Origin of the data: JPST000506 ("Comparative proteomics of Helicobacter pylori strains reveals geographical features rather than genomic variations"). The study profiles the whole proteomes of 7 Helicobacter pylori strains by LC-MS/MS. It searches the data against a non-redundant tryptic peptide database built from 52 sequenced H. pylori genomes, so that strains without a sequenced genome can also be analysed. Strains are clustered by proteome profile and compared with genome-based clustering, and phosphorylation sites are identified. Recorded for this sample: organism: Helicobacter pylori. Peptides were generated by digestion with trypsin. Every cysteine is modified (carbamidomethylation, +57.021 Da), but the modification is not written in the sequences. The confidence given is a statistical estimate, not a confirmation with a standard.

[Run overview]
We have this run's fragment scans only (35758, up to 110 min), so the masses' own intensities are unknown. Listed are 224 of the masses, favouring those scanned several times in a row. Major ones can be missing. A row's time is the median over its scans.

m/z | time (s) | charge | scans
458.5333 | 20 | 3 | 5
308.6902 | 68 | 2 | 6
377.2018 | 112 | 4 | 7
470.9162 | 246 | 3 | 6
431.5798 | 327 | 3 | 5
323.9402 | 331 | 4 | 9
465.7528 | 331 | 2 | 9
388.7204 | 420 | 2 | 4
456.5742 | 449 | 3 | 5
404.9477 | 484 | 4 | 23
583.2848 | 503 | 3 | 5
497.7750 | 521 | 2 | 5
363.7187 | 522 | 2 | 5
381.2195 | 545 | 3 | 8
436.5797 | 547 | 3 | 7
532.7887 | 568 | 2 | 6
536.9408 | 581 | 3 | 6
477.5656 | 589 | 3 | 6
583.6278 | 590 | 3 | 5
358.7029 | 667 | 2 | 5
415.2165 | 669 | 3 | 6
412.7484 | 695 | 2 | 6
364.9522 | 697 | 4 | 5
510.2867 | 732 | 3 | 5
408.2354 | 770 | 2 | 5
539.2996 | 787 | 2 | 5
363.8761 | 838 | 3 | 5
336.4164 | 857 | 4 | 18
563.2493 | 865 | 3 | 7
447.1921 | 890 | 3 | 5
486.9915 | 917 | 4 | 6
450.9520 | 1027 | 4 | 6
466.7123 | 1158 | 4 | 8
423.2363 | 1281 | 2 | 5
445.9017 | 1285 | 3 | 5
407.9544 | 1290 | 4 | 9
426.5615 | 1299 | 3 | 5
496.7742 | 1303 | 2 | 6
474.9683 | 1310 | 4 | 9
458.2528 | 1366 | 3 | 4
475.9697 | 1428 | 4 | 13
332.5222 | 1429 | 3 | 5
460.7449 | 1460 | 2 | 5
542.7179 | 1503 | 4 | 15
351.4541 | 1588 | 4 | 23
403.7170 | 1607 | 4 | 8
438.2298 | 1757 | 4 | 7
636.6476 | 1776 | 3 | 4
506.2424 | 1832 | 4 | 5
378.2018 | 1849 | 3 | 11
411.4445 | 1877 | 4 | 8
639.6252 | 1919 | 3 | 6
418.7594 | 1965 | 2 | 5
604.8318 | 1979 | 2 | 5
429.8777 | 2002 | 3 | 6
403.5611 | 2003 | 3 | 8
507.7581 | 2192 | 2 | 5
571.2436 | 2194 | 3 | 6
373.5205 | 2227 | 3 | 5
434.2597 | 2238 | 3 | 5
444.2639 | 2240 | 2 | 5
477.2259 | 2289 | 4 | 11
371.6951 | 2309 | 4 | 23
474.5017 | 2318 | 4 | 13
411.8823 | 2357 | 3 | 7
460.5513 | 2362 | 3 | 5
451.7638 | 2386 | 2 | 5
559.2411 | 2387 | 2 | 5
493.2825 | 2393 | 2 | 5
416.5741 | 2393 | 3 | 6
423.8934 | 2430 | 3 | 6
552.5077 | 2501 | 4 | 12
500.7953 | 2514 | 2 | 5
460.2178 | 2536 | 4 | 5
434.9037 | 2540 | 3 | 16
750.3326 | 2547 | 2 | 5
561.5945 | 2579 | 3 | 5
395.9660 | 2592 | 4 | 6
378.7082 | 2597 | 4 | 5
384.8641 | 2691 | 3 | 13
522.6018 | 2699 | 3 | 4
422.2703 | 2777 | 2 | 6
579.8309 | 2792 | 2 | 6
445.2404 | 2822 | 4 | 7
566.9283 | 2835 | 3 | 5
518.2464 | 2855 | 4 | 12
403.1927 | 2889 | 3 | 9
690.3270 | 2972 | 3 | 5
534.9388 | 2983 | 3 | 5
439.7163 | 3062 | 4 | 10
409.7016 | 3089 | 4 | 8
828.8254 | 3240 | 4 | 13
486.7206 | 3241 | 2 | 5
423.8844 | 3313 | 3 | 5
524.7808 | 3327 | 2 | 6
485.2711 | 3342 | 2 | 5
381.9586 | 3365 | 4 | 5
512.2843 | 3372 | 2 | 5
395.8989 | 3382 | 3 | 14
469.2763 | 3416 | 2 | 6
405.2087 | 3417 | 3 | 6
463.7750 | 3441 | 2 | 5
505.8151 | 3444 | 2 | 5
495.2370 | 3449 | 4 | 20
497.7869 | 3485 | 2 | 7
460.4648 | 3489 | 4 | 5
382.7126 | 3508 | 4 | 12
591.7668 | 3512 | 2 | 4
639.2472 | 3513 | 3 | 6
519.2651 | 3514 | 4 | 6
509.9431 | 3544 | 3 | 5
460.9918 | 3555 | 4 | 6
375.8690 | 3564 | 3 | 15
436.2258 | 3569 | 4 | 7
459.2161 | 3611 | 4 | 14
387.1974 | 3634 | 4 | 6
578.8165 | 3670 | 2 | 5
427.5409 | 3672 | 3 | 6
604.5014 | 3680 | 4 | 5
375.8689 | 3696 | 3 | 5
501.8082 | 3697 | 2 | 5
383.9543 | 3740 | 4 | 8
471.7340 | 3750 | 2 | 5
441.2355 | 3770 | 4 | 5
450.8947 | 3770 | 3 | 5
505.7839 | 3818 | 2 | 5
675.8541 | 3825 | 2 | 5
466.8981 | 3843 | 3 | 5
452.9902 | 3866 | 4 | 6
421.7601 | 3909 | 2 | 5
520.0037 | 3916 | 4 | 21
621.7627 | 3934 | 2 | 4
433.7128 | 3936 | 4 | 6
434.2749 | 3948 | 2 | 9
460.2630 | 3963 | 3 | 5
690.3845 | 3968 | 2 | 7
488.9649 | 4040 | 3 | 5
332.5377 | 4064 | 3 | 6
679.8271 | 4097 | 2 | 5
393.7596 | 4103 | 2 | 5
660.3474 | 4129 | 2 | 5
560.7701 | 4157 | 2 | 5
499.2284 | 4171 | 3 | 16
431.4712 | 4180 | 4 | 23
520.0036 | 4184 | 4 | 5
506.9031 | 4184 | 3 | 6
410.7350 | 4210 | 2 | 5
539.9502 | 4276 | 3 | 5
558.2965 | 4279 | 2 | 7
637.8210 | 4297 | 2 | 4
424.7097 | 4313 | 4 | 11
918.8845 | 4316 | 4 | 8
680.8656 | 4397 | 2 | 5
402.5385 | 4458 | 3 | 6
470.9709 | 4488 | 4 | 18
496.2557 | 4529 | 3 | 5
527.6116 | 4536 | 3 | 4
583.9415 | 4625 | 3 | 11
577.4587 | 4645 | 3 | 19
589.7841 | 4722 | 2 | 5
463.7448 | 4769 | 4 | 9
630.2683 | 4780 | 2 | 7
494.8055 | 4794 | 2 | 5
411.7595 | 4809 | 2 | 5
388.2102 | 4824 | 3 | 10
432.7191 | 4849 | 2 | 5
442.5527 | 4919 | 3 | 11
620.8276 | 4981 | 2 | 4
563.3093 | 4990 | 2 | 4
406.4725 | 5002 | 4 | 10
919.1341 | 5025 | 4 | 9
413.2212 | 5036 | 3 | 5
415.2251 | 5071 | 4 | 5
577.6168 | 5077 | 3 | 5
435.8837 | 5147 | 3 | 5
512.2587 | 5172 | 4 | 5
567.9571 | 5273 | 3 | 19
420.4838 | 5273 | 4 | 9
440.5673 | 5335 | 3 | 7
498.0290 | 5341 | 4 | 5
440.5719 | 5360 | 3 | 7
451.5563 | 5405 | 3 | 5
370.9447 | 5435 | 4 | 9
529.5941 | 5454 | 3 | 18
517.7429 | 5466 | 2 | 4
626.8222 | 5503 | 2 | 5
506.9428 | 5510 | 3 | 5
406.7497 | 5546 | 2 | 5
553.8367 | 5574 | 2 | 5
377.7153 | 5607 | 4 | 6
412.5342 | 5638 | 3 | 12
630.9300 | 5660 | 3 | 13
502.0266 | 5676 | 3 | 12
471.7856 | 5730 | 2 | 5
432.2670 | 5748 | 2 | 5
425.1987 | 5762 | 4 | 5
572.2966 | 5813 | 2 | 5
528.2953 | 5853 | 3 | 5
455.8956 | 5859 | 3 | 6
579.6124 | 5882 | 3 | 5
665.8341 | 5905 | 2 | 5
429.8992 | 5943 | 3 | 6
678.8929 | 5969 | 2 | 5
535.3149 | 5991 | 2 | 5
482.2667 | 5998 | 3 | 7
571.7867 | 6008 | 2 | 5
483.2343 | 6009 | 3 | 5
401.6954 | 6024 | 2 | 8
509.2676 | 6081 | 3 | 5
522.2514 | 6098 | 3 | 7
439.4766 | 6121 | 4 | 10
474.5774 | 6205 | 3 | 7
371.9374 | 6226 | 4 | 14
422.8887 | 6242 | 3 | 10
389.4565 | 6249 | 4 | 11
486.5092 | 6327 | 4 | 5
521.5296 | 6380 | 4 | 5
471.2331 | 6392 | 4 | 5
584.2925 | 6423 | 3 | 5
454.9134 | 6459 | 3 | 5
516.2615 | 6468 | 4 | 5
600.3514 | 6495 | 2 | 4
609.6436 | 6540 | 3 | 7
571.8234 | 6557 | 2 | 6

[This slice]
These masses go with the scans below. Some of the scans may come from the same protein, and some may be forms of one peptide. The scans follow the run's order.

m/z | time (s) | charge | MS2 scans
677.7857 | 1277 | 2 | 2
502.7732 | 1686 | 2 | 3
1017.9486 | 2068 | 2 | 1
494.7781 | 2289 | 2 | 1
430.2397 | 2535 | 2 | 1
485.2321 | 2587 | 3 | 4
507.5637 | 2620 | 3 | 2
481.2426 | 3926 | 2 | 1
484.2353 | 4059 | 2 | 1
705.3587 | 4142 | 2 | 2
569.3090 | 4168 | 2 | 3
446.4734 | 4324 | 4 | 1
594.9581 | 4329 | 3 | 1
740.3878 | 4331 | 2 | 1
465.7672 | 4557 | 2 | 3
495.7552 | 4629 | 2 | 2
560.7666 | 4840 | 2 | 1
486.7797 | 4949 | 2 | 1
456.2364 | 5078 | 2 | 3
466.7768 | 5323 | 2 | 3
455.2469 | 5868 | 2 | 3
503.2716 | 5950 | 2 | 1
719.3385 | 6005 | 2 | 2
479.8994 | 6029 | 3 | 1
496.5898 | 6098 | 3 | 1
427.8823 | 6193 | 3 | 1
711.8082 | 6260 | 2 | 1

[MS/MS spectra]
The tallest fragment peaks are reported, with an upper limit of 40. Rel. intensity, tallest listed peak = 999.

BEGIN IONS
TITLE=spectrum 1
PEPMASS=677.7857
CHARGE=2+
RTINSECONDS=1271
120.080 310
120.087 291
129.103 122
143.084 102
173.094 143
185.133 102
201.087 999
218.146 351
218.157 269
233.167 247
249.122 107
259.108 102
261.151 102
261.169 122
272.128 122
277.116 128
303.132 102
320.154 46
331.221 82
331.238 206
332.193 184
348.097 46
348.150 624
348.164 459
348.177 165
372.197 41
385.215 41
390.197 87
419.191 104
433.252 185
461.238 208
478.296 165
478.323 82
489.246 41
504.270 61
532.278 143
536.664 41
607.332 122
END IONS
What each peak is: no ion series assigned
Peptide: unassigned

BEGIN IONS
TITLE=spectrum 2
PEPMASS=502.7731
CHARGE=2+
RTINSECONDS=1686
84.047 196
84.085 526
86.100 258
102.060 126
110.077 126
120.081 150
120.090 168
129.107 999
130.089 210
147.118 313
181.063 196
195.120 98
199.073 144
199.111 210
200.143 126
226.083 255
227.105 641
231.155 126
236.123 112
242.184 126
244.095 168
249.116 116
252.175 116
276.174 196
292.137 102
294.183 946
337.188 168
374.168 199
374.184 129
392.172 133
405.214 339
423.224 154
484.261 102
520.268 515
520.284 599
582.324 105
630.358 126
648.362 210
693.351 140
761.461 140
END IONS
What each peak is: {"y2+": 294.183, "y3+": 423.224, "y4+": 520.284, "y5+": 648.362, "y6+": 761.461, "b2+": 244.095, "b5+": 582.324, "y1-NH3+": 130.089, "y2-H2O+": 276.174, "y3-H2O+": 405.214, "y5-H2O+": 630.358, "b2-H2O+": 226.083, "b6-H2O+": 693.351, "Imm-L/I": 86.100, "Imm-F": 120.081}
Peptide: ENLKPEFK
Est. probability: 99%
Close rivals: none in contention
Protein: Serine hydroxymethyltransferase (glyA, P56089)

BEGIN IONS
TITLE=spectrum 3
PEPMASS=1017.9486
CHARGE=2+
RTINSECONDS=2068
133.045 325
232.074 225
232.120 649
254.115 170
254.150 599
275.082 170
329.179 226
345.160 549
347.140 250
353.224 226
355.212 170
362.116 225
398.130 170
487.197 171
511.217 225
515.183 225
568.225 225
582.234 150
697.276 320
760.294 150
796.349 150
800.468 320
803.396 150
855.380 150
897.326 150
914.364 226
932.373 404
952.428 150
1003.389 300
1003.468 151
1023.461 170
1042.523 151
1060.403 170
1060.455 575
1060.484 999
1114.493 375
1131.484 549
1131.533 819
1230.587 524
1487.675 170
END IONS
What each peak is: {"y7+": 803.396, "y9+": 1060.484, "y10+": 1131.533, "y11+": 1230.587, "y14++": 796.349, "b3+": 345.160, "y3-H2O+": 329.179, "y10-NH3+": 1114.493, "y17-H2O++": 952.428, "CVS internal": 347.140, "Imm-C(cam)": 133.045}
Peptide: IACVSNCVAPCNRGEEAK
Est. probability: 90%
Close rivals: none in contention
Protein: 2-nitropropane dioxygenase (C2842_03950, A0A0B2E3F3)

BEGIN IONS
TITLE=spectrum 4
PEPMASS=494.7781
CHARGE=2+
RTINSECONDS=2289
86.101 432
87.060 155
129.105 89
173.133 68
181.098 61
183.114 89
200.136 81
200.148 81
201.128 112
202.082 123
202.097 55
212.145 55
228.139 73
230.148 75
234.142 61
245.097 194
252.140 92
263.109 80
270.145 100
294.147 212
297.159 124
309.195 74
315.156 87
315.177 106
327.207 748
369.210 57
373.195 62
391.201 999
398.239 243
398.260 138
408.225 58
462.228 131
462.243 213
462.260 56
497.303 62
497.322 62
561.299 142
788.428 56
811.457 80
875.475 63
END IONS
What each peak is: {"y2+": 294.147, "y3+": 391.201, "y4+": 462.243, "y5+": 561.299, "y7+": 788.428, "y8+": 875.475, "y2-CH4SO+": 230.148, "y4-CH4SO+": 398.239, "y5-CH4SO+": 497.303, "b2-H2O+": 183.114, "b3-H2O+": 297.159}
Peptide: LSNLVAPM[Oxidation]K
Est. probability: 99%
Close rivals: none in contention
Protein: Aspartate ammonia-lyase (aspA, P56149)

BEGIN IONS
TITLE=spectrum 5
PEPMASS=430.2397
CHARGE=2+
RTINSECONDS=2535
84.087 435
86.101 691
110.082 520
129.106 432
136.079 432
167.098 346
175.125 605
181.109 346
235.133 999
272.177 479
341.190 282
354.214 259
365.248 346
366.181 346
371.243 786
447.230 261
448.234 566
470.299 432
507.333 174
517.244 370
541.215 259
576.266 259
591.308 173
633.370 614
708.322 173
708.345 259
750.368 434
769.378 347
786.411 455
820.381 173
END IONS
What each peak is: {"y2+": 272.177, "y3+": 371.243, "y4+": 470.299, "y5+": 633.370, "y3-NH3+": 354.214}
Peptide: EPYVVPR
Est. probability: 98%
Close rivals: none in contention
Protein: ABC transporter substrate-binding protein (EC547_04330, A0AB37UZZ7)

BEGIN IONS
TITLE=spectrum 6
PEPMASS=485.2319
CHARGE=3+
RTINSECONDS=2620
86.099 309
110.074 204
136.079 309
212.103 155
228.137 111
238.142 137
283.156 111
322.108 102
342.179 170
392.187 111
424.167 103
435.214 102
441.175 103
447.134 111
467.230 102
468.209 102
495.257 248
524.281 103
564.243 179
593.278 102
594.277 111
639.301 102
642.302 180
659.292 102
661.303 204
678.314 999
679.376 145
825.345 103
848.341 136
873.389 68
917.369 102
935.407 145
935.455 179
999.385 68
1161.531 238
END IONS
What each peak is: {"y3+": 467.230, "y5+": 678.314, "y6+": 825.345, "b2+": 228.137, "b3+": 342.179, "y4-NH3+": 564.243, "y5-NH3+": 661.303, "b5-H2O+": 524.281, "SSM[Oxidation] internal": 322.108, "Imm-L/I": 86.099, "Imm-Y": 136.079}
Peptide: INNLSSM[Oxidation]PNYER
Est. probability: 90%
Close rivals: none in contention
Protein: ATP synthase gamma chain (atpG, Q9ZK80)

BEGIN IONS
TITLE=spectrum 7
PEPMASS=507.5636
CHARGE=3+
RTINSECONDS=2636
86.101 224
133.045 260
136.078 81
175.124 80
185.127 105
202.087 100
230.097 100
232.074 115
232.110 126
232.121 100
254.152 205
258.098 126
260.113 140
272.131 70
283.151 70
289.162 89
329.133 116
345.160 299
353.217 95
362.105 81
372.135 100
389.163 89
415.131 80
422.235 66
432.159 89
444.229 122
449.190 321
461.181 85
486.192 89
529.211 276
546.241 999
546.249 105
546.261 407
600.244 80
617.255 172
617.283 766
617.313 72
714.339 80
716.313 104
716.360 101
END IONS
What each peak is: {"y2+": 289.162, "y3+": 449.190, "y4+": 546.249, "y5+": 617.283, "y6+": 716.360, "b2+": 185.127, "b3+": 345.160, "b4+": 444.229, "y2-NH3+": 272.131, "y3-NH3+": 432.159, "y4-NH3+": 529.211, "y5-NH3+": 600.244, "PCN internal": 372.135, "CVSN internal": 461.181}
Peptide: IACVSNCVAPCNR
Est. probability: 99%
Close rivals: none in contention
Protein: 2-nitropropane dioxygenase (C2842_03950, A0A0B2E3F3)

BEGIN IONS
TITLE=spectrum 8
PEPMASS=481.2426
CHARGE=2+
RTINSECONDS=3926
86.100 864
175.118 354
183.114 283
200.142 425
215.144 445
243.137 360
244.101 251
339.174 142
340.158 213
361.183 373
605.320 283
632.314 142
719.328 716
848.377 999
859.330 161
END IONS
What each peak is: {"y1+": 175.118, "y3+": 361.183, "y5+": 605.320, "y7+": 848.377, "b2+": 243.137}
Peptide: IENLMGER
Est. probability: 98%
Close rivals: none in contention
Protein: Periplasmic protein (HGK51_02730, A0ABD7CCC4)

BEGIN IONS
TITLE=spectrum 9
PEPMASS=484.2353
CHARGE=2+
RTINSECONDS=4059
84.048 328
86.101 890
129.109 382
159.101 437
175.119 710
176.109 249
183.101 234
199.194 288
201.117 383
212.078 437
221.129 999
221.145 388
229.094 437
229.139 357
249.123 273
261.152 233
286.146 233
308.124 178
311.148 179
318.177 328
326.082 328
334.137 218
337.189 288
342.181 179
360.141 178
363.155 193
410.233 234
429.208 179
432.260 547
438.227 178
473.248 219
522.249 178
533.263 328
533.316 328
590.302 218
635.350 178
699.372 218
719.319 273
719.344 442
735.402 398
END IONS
What each peak is: {"y2+": 261.152, "y3+": 318.177, "y5+": 533.263, "y6+": 719.344, "b2+": 249.123, "y4-NH3+": 429.208, "a2+": 221.129}
Peptide: TFWSQGNK
Est. probability: 90%
Close rivals: none in contention
Protein: OmpP1/FadL family transporter (RGC53_03535, A0AAW8XF02)

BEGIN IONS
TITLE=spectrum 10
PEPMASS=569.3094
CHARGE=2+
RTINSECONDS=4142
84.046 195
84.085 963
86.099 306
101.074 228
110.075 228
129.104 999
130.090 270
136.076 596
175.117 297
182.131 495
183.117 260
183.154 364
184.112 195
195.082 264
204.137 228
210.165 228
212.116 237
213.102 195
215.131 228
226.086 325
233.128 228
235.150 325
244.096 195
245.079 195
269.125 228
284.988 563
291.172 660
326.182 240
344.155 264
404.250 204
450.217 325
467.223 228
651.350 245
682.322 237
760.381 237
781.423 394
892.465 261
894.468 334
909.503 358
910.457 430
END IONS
What each peak is: {"y2+": 204.137, "y3+": 291.172, "y4+": 404.250, "y8+": 910.457, "Imm-L/I": 86.099, "Imm-Y": 136.076}
Peptide: KVVEDYLSGK
Est. probability: 90%
Close rivals: none in contention
Protein: ATP synthase gamma chain (atpG, Q9ZK80)

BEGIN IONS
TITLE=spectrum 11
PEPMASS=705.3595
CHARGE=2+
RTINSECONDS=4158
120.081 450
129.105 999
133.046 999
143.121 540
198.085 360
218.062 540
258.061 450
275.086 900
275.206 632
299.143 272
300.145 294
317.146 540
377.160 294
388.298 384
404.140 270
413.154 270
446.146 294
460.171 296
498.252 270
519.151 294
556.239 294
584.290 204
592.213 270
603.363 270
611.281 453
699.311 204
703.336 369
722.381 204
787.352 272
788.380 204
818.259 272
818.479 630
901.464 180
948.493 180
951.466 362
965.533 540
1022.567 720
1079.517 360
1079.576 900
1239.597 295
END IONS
What each peak is: {"y2+": 275.206, "y3+": 388.298, "y7+": 818.479, "y8+": 965.533, "y9+": 1022.567, "y10+": 1079.576, "y11+": 1239.597, "y8-NH3+": 948.493, "TNT internal": 317.146, "Imm-F": 120.081}
Peptide: GLCGGFNTNTIKK
Est. probability: 99%
Close rivals: none in contention
Protein: ATP synthase gamma chain (atpG, Q9ZK80)

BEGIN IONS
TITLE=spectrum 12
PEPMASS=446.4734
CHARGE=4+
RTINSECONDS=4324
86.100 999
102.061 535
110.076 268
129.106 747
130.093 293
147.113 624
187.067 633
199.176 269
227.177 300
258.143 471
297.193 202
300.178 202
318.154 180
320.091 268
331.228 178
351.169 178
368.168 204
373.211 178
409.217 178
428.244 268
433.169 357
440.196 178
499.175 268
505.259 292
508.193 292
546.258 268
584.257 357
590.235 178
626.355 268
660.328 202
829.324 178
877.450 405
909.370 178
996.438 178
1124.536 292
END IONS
What each peak is: {"y1+": 147.113, "y6+": 626.355, "y9+": 877.450, "y11+": 1124.536, "b2+": 227.177, "b5+": 546.258, "y3-NH3+": 258.143, "y7-H2O++": 373.211, "GM[Oxidation]D internal": 320.091, "GHLT internal": 409.217}
Peptide: ILGM[Oxidation]DLSCGGHLTHGAK
Est. probability: 90%
Close rivals: none in contention
Protein: Serine hydroxymethyltransferase (glyA, P56089)

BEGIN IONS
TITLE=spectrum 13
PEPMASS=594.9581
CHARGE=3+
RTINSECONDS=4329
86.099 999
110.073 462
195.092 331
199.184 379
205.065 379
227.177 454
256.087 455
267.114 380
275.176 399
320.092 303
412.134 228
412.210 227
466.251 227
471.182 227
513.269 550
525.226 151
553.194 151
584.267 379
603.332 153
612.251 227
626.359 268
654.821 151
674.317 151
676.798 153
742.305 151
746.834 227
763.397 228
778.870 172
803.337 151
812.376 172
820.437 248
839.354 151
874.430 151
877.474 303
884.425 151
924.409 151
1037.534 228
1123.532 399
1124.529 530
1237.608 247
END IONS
Same neutral mass as scan 12, at another charge and at about the same time. Shared peaks include scan 12's b2+, y6+ and y11+.
What each peak is: {"y3+": 275.176, "y5+": 513.269, "y6+": 626.359, "y8+": 820.437, "y9+": 877.474, "y11+": 1124.529, "y12+": 1237.608, "b2+": 227.177, "a2+": 199.184, "GM[Oxidation] internal": 205.065, "GM[Oxidation]D internal": 320.092, "Imm-L/I": 86.099, "Imm-H": 110.073}
Peptide: ILGM[Oxidation]DLSCGGHLTHGAK
Est. probability: 99%
Close rivals: none in contention
Protein: Serine hydroxymethyltransferase (glyA, P56089)

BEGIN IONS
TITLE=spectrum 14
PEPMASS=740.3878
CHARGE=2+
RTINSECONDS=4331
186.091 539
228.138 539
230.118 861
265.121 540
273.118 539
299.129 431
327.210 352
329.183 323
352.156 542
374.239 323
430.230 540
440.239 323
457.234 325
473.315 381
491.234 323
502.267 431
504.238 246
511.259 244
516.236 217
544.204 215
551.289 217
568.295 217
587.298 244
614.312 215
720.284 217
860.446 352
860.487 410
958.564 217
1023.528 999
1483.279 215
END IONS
What each peak is: {"y3+": 374.239, "y4+": 473.315, "y8+": 860.487, "y9+": 1023.528, "b3+": 230.118, "b5+": 457.234, "SAN internal": 273.118, "TQV internal": 329.183, "TTQV internal": 430.230}
Peptide: ASANLYGTTQVVQK
Est. probability: 90%
Close rivals: none in contention
Protein: OmpP1/FadL family transporter (RGC53_03535, A0AAW8XF02)

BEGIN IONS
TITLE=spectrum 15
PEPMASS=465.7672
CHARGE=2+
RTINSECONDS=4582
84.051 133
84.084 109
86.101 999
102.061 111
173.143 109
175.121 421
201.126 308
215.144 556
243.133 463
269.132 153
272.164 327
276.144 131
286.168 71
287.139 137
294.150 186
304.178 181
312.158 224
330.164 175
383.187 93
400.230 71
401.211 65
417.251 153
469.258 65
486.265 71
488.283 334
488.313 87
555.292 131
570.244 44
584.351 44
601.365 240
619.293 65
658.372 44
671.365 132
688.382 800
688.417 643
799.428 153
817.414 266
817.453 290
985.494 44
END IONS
What each peak is: {"y1+": 175.121, "y3+": 417.251, "y4+": 488.283, "y5+": 601.365, "y7+": 817.453, "b2+": 243.133, "b3+": 330.164, "y2-NH3+": 287.139, "y5-NH3+": 584.351, "y6-NH3+": 671.365, "y7-H2O+": 799.428, "b3-H2O+": 312.158}
Peptide: IESLAIER
Est. probability: 99%
Close rivals: none in contention
Protein: Serine hydroxymethyltransferase (glyA, P56089)

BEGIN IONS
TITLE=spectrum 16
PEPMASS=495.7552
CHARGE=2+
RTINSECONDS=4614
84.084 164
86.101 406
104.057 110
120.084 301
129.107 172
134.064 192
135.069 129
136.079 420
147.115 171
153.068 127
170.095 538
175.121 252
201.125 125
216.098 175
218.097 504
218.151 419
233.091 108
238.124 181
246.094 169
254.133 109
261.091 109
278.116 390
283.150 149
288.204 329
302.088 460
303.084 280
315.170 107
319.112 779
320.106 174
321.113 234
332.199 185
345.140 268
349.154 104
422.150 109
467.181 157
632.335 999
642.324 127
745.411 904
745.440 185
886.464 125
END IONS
What each peak is: {"y1+": 175.121, "y2+": 288.204, "y5+": 632.335, "y6+": 745.411, "b2+": 246.094, "a2+": 218.097, "SQE internal": 345.140}
Peptide: NMISQEIR
Est. probability: 95%
Close rivals: none in contention
Protein: a variant or close relative of ATP synthase gamma chain (atpG, Q9ZK80)

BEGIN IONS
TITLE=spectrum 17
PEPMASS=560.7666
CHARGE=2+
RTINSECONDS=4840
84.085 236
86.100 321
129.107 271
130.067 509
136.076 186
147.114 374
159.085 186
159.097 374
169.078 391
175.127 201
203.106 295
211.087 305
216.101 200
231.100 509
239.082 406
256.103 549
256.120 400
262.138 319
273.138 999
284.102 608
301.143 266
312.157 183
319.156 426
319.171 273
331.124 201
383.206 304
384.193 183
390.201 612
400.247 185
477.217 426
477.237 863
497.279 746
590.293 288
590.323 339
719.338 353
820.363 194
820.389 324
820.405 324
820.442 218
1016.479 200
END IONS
What each peak is: {"y1+": 147.114, "y2+": 262.138, "y3+": 319.156, "y4+": 390.201, "y5+": 477.237, "y6+": 590.323, "y8+": 820.405, "b2-NH3+": 284.102, "a2+": 273.138, "SAG internal": 216.101}
Peptide: NWTEISAGDK
Est. probability: 99%
Close rivals: none in contention
Protein: Chemotaxis protein CheV (F7218_05650, A0A3S9KDF8)

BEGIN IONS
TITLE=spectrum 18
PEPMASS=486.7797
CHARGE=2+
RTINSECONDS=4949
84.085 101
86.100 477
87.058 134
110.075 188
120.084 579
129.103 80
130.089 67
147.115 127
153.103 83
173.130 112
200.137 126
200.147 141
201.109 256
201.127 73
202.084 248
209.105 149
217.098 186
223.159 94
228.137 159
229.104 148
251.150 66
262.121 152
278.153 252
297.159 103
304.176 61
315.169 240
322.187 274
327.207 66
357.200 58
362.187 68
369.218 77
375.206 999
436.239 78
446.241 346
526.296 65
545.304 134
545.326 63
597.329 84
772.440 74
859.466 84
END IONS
Relative to scan 4, this peptide measures about 16.00 Da lighter. Shifted by that mass: that scan's y2+ to 278.153, y3+ to 375.206, y4+ to 446.241, y5+ to 545.304, y7+ to 772.440.
What each peak is: {"y1+": 147.115, "y2+": 278.153, "y3+": 375.206, "y4+": 446.241, "y5+": 545.304, "y7+": 772.440, "y8+": 859.466, "b2+": 201.127, "b3+": 315.169, "y1-H2O+": 129.103, "b3-H2O+": 297.159, "a2+": 173.130}
Peptide: LSNLVAPMK
Est. probability: 99%
Close rivals: none in contention
Protein: Aspartate ammonia-lyase (aspA, P56149)

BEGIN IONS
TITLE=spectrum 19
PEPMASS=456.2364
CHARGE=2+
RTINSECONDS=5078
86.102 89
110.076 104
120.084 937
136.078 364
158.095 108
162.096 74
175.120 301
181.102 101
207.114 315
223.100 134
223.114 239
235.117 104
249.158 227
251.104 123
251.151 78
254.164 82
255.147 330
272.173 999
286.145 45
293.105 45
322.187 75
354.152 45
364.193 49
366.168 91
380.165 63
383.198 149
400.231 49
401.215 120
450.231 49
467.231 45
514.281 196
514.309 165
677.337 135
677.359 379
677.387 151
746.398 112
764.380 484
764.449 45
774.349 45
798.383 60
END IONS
What each peak is: {"y1+": 175.120, "y2+": 272.173, "y3+": 401.215, "y5+": 677.359, "y1-NH3+": 158.095, "y2-H2O+": 254.164, "y2-NH3+": 255.147, "y3-H2O+": 383.198, "b3-H2O+": 380.165, "a2+": 207.114, "SY internal": 251.104, "Imm-F": 120.084, "Imm-Y": 136.078}
Peptide: FSYIEPR
Est. probability: 99%
Close rivals: none in contention
Protein: Pilus assembly protein PilN (HG562_01620, A0A0L0PYX6)

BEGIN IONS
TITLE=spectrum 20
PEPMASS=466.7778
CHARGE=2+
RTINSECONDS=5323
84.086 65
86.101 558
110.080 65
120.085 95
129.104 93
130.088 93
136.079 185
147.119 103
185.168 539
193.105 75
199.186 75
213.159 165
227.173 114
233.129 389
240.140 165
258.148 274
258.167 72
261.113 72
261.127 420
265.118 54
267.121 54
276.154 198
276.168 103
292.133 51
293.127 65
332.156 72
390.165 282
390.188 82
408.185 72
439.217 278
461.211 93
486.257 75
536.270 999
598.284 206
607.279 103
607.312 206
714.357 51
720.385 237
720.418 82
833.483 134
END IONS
What each peak is: {"y2+": 276.154, "y3+": 439.217, "y4+": 536.270, "y5+": 607.312, "y6+": 720.385, "b2+": 213.159, "LL internal": 227.173, "APY internal": 332.156, "PYE internal": 390.165}
Peptide: VLLAPYEK
Est. probability: 99%
Close rivals: none in contention
Protein: ABC transporter substrate-binding protein (EC547_04330, A0AB37UZZ7)

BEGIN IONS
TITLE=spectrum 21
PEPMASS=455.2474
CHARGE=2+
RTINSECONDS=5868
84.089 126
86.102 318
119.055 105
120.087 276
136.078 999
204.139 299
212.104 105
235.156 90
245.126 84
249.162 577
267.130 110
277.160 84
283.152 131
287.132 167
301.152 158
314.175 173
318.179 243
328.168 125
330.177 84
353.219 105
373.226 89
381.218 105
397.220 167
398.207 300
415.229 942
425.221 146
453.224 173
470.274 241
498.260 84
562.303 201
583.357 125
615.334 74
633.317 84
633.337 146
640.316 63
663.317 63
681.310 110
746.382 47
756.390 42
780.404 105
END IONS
What each peak is: {"y3+": 318.179, "y4+": 415.229, "y5+": 562.303, "y6+": 633.337, "y3-NH3+": 301.152, "y4-H2O+": 397.220, "y4-NH3+": 398.207, "b3-H2O+": 330.177, "a2+": 249.162, "PN internal": 212.104, "FP internal": 245.126, "Imm-Y": 136.078}
Peptide: YLAFPNGK
Est. probability: 99%
Close rivals: none in contention
Protein: Chemotaxis protein CheV (F7218_05650, A0A3S9KDF8)

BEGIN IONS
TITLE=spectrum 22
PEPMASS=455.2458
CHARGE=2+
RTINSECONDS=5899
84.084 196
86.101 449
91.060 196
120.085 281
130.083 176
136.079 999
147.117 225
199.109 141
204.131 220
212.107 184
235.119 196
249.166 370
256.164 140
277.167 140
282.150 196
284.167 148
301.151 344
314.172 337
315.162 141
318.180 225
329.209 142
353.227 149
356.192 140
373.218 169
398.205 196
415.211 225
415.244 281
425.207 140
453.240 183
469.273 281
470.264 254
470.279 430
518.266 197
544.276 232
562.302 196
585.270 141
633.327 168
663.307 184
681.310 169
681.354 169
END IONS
The same precursor as scan 21. Recurring here: scan 21's y3+, y5+ and y6+.
What each peak is: {"y2+": 204.131, "y3+": 318.180, "y5+": 562.302, "y6+": 633.327, "y3-NH3+": 301.151, "y4-NH3+": 398.205, "Imm-Y": 136.079}
Peptide: YLAFPNGK
Est. probability: 95%
Close rivals: none in contention
Protein: Chemotaxis protein CheV (F7218_05650, A0A3S9KDF8)

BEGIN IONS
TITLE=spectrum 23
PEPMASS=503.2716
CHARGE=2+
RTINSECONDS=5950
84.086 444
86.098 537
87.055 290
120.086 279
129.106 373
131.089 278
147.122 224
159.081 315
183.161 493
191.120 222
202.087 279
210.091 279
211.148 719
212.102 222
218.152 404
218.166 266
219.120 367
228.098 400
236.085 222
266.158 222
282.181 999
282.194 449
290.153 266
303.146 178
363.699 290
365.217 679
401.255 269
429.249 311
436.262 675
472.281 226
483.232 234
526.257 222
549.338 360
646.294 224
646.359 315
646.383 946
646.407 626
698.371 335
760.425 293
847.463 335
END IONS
What each peak is: {"y2+": 218.152, "y3+": 365.217, "y4+": 436.262, "y5+": 549.338, "y6+": 646.383, "y7+": 760.425, "y8+": 847.463, "b3-H2O+": 228.098, "PLA internal": 282.181, "PLAF internal": 429.249, "Imm-L/I": 86.098, "Imm-N": 87.055}
Peptide: ASSNPLAFAK
Est. probability: 99%
Close rivals: none in contention
Protein: Periplasmic protein (HGK51_02730, A0ABD7CCC4)

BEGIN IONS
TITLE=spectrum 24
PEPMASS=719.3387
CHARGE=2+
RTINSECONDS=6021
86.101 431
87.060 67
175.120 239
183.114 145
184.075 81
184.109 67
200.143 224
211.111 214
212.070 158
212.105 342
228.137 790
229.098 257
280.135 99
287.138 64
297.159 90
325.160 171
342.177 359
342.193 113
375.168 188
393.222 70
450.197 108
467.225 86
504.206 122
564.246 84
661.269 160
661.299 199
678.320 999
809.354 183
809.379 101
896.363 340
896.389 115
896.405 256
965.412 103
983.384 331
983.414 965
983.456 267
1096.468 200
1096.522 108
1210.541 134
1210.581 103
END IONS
Against scan 6, this peptide measures about 16.01 Da lighter. The peaks in common include scan 6's b2+, b3+, y3+ and y5+.
What each peak is: {"y1+": 175.120, "y3+": 467.225, "y5+": 678.320, "y6+": 809.354, "y7+": 896.389, "y8+": 983.414, "y9+": 1096.522, "y10+": 1210.541, "b2+": 228.137, "b3+": 342.177, "y2-NH3+": 287.138, "y3-NH3+": 450.197, "y4-NH3+": 564.246, "y5-NH3+": 661.299, "y8-H2O+": 965.412, "b2-NH3+": 211.111, "a2+": 200.143, "PNY internal": 375.168, "PNYE internal": 504.206}
Peptide: INNLSSMPNYER
Est. probability: 99%
Close rivals: none in contention
Protein: ATP synthase gamma chain (atpG, Q9ZK80)

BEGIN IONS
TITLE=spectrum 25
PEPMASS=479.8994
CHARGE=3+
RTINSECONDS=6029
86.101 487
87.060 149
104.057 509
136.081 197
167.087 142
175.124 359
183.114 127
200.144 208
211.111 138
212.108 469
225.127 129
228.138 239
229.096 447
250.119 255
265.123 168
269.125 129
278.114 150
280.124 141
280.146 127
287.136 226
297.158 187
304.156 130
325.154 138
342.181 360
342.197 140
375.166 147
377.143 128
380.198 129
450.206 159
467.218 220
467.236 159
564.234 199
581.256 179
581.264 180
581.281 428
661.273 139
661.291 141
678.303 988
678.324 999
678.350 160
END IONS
Same neutral mass as scan 24, in a different charge state and at about the same time. Shared peaks include that scan's b2+, b3+, y3+ and y5+.
What each peak is: {"y2+": 304.156, "y3+": 467.218, "y4+": 581.264, "y5+": 678.324, "b2+": 228.138, "b3+": 342.181, "y2-NH3+": 287.136, "y3-NH3+": 450.206, "y4-NH3+": 564.234, "y5-NH3+": 661.291, "b2-NH3+": 211.111, "b3-NH3+": 325.154, "PNY internal": 375.166}
Peptide: INNLSSMPNYER
Est. probability: 99%
Close rivals: none in contention
Protein: ATP synthase gamma chain (atpG, Q9ZK80)

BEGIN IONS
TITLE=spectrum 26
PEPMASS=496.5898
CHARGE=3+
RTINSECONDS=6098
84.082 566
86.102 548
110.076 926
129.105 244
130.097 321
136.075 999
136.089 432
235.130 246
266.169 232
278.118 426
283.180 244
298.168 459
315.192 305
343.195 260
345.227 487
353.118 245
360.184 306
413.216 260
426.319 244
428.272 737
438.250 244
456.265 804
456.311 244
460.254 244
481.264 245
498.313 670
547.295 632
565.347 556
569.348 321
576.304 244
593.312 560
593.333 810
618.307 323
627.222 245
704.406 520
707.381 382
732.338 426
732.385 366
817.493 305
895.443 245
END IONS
What each peak is: {"y3+": 345.227, "y4+": 460.254, "y5+": 547.295, "y8+": 895.443, "b2+": 343.195, "b4+": 593.333, "b4-NH3+": 576.304, "a2+": 315.192, "a3+": 428.272, "Imm-Y": 136.075}
Peptide: RWLHYNASDLGR
Est. probability: 90%
Close rivals: none in contention
Protein: Chemotaxis protein CheV (F7218_05650, A0A3S9KDF8)

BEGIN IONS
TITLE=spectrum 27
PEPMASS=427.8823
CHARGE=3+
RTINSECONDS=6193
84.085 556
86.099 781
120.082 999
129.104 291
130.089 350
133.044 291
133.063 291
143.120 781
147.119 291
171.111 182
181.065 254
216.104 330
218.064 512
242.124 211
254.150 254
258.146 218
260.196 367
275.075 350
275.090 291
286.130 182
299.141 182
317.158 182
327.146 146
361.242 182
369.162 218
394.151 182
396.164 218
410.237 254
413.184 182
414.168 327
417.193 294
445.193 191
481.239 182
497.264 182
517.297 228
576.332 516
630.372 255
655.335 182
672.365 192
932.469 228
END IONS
What each peak is: {"y2+": 260.196, "y3+": 361.242, "y5+": 576.332, "b2+": 171.111, "y6-H2O+": 672.365, "a2+": 143.120, "Imm-F": 120.082}
Peptide: GLCGGFNTNTIK
Est. probability: 90%
Close rivals: none in contention
Protein: ATP synthase gamma chain (atpG, Q9ZK80)

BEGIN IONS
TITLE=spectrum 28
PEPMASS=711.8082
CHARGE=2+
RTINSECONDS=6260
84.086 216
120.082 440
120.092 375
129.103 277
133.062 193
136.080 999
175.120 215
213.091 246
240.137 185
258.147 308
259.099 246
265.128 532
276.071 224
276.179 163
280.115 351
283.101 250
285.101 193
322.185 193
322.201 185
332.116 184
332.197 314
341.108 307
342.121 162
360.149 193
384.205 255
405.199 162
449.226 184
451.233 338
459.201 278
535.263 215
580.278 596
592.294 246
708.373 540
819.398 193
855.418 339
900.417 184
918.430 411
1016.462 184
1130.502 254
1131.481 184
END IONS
What each peak is: {"y1+": 175.120, "y3+": 451.233, "y4+": 580.278, "y5+": 708.373, "y8+": 1130.502, "Imm-F": 120.082}
Peptide: YEDCFKEEFR
Est. probability: 99%
Close rivals: none in contention
Protein: 2-nitropropane dioxygenase (C2842_03950, A0A0B2E3F3)

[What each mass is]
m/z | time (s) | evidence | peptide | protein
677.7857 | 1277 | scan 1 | no label | -
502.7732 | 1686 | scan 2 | ENLKPEFK | glyA
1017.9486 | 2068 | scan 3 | IACVSNCVAPCNRGEEAK | 2-nitropropane dioxygenase (A0A0B2E3F3)
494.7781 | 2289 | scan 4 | LSNLVAPM[Oxidation]K | aspA
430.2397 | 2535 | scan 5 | EPYVVPR | ABC transporter substrate-binding protein (A0AB37UZZ7)
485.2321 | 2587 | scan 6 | INNLSSM[Oxidation]PNYER | atpG
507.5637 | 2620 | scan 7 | IACVSNCVAPCNR | 2-nitropropane dioxygenase (A0A0B2E3F3)
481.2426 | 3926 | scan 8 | IENLMGER | Periplasmic protein (A0ABD7CCC4)
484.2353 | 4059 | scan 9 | TFWSQGNK | OmpP1/FadL family transporter (A0AAW8XF02)
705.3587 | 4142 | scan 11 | GLCGGFNTNTIKK | atpG
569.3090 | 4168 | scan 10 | KVVEDYLSGK | atpG
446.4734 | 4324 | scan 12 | ILGM[Oxidation]DLSCGGHLTHGAK | glyA
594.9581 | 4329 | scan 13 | ILGM[Oxidation]DLSCGGHLTHGAK | glyA
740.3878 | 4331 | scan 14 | ASANLYGTTQVVQK | OmpP1/FadL family transporter (A0AAW8XF02)
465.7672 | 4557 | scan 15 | IESLAIER | glyA
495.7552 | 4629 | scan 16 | NMISQEIR | a variant or close relative of atpG
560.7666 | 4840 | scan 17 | NWTEISAGDK | Chemotaxis protein CheV (A0A3S9KDF8)
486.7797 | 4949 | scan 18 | LSNLVAPMK | aspA
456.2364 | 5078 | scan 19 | FSYIEPR | Pilus assembly protein PilN (A0A0L0PYX6)
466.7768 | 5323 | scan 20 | VLLAPYEK | ABC transporter substrate-binding protein (A0AB37UZZ7)
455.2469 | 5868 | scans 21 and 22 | YLAFPNGK | Chemotaxis protein CheV (A0A3S9KDF8)
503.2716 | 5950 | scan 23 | ASSNPLAFAK | Periplasmic protein (A0ABD7CCC4)
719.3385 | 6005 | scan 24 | INNLSSMPNYER | atpG
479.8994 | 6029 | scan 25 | INNLSSMPNYER | atpG
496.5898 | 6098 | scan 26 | RWLHYNASDLGR | Chemotaxis protein CheV (A0A3S9KDF8)
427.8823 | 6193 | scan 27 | GLCGGFNTNTIK | atpG
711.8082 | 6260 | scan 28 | YEDCFKEEFR | 2-nitropropane dioxygenase (A0A0B2E3F3)

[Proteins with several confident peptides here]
- Scans 2, 12, 13 and 15: 3 peptides of Serine hydroxymethyltransferase (glyA, P56089). These scans cover residues 71-78, 113-129 and 273-280 of its 416 residues.
- Scans 3, 7 and 28: 3 peptides of 2-nitropropane dioxygenase (C2842_03950, A0A0B2E3F3). These scans cover residues 187-196 and 298-315 of its 363 residues.
- Scans 5 and 20: 2 peptides of ABC transporter substrate-binding protein (EC547_04330, A0AB37UZZ7). These scans cover residues 366-373 and 382-388 of its 595 residues.
- Scans 6, 10, 11, 16, 24, 25 and 27: 5 peptides of ATP synthase gamma chain (atpG, Q9ZK80) or of its close relatives.
- Scans 8 and 23: 2 peptides of Periplasmic protein (HGK51_02730, A0ABD7CCC4). These scans cover residues 24-31 and 87-96 of its 273 residues.
- Scans 9 and 14: 2 peptides of OmpP1/FadL family transporter (RGC53_03535, A0AAW8XF02). These scans cover residues 337-350 and 441-448 of its 587 residues.
- Scans 17, 21, 22 and 26: 3 peptides of Chemotaxis protein CheV (F7218_05650, A0A3S9KDF8). These scans cover residues 79-90, 128-137 and 218-225 of its 313 residues.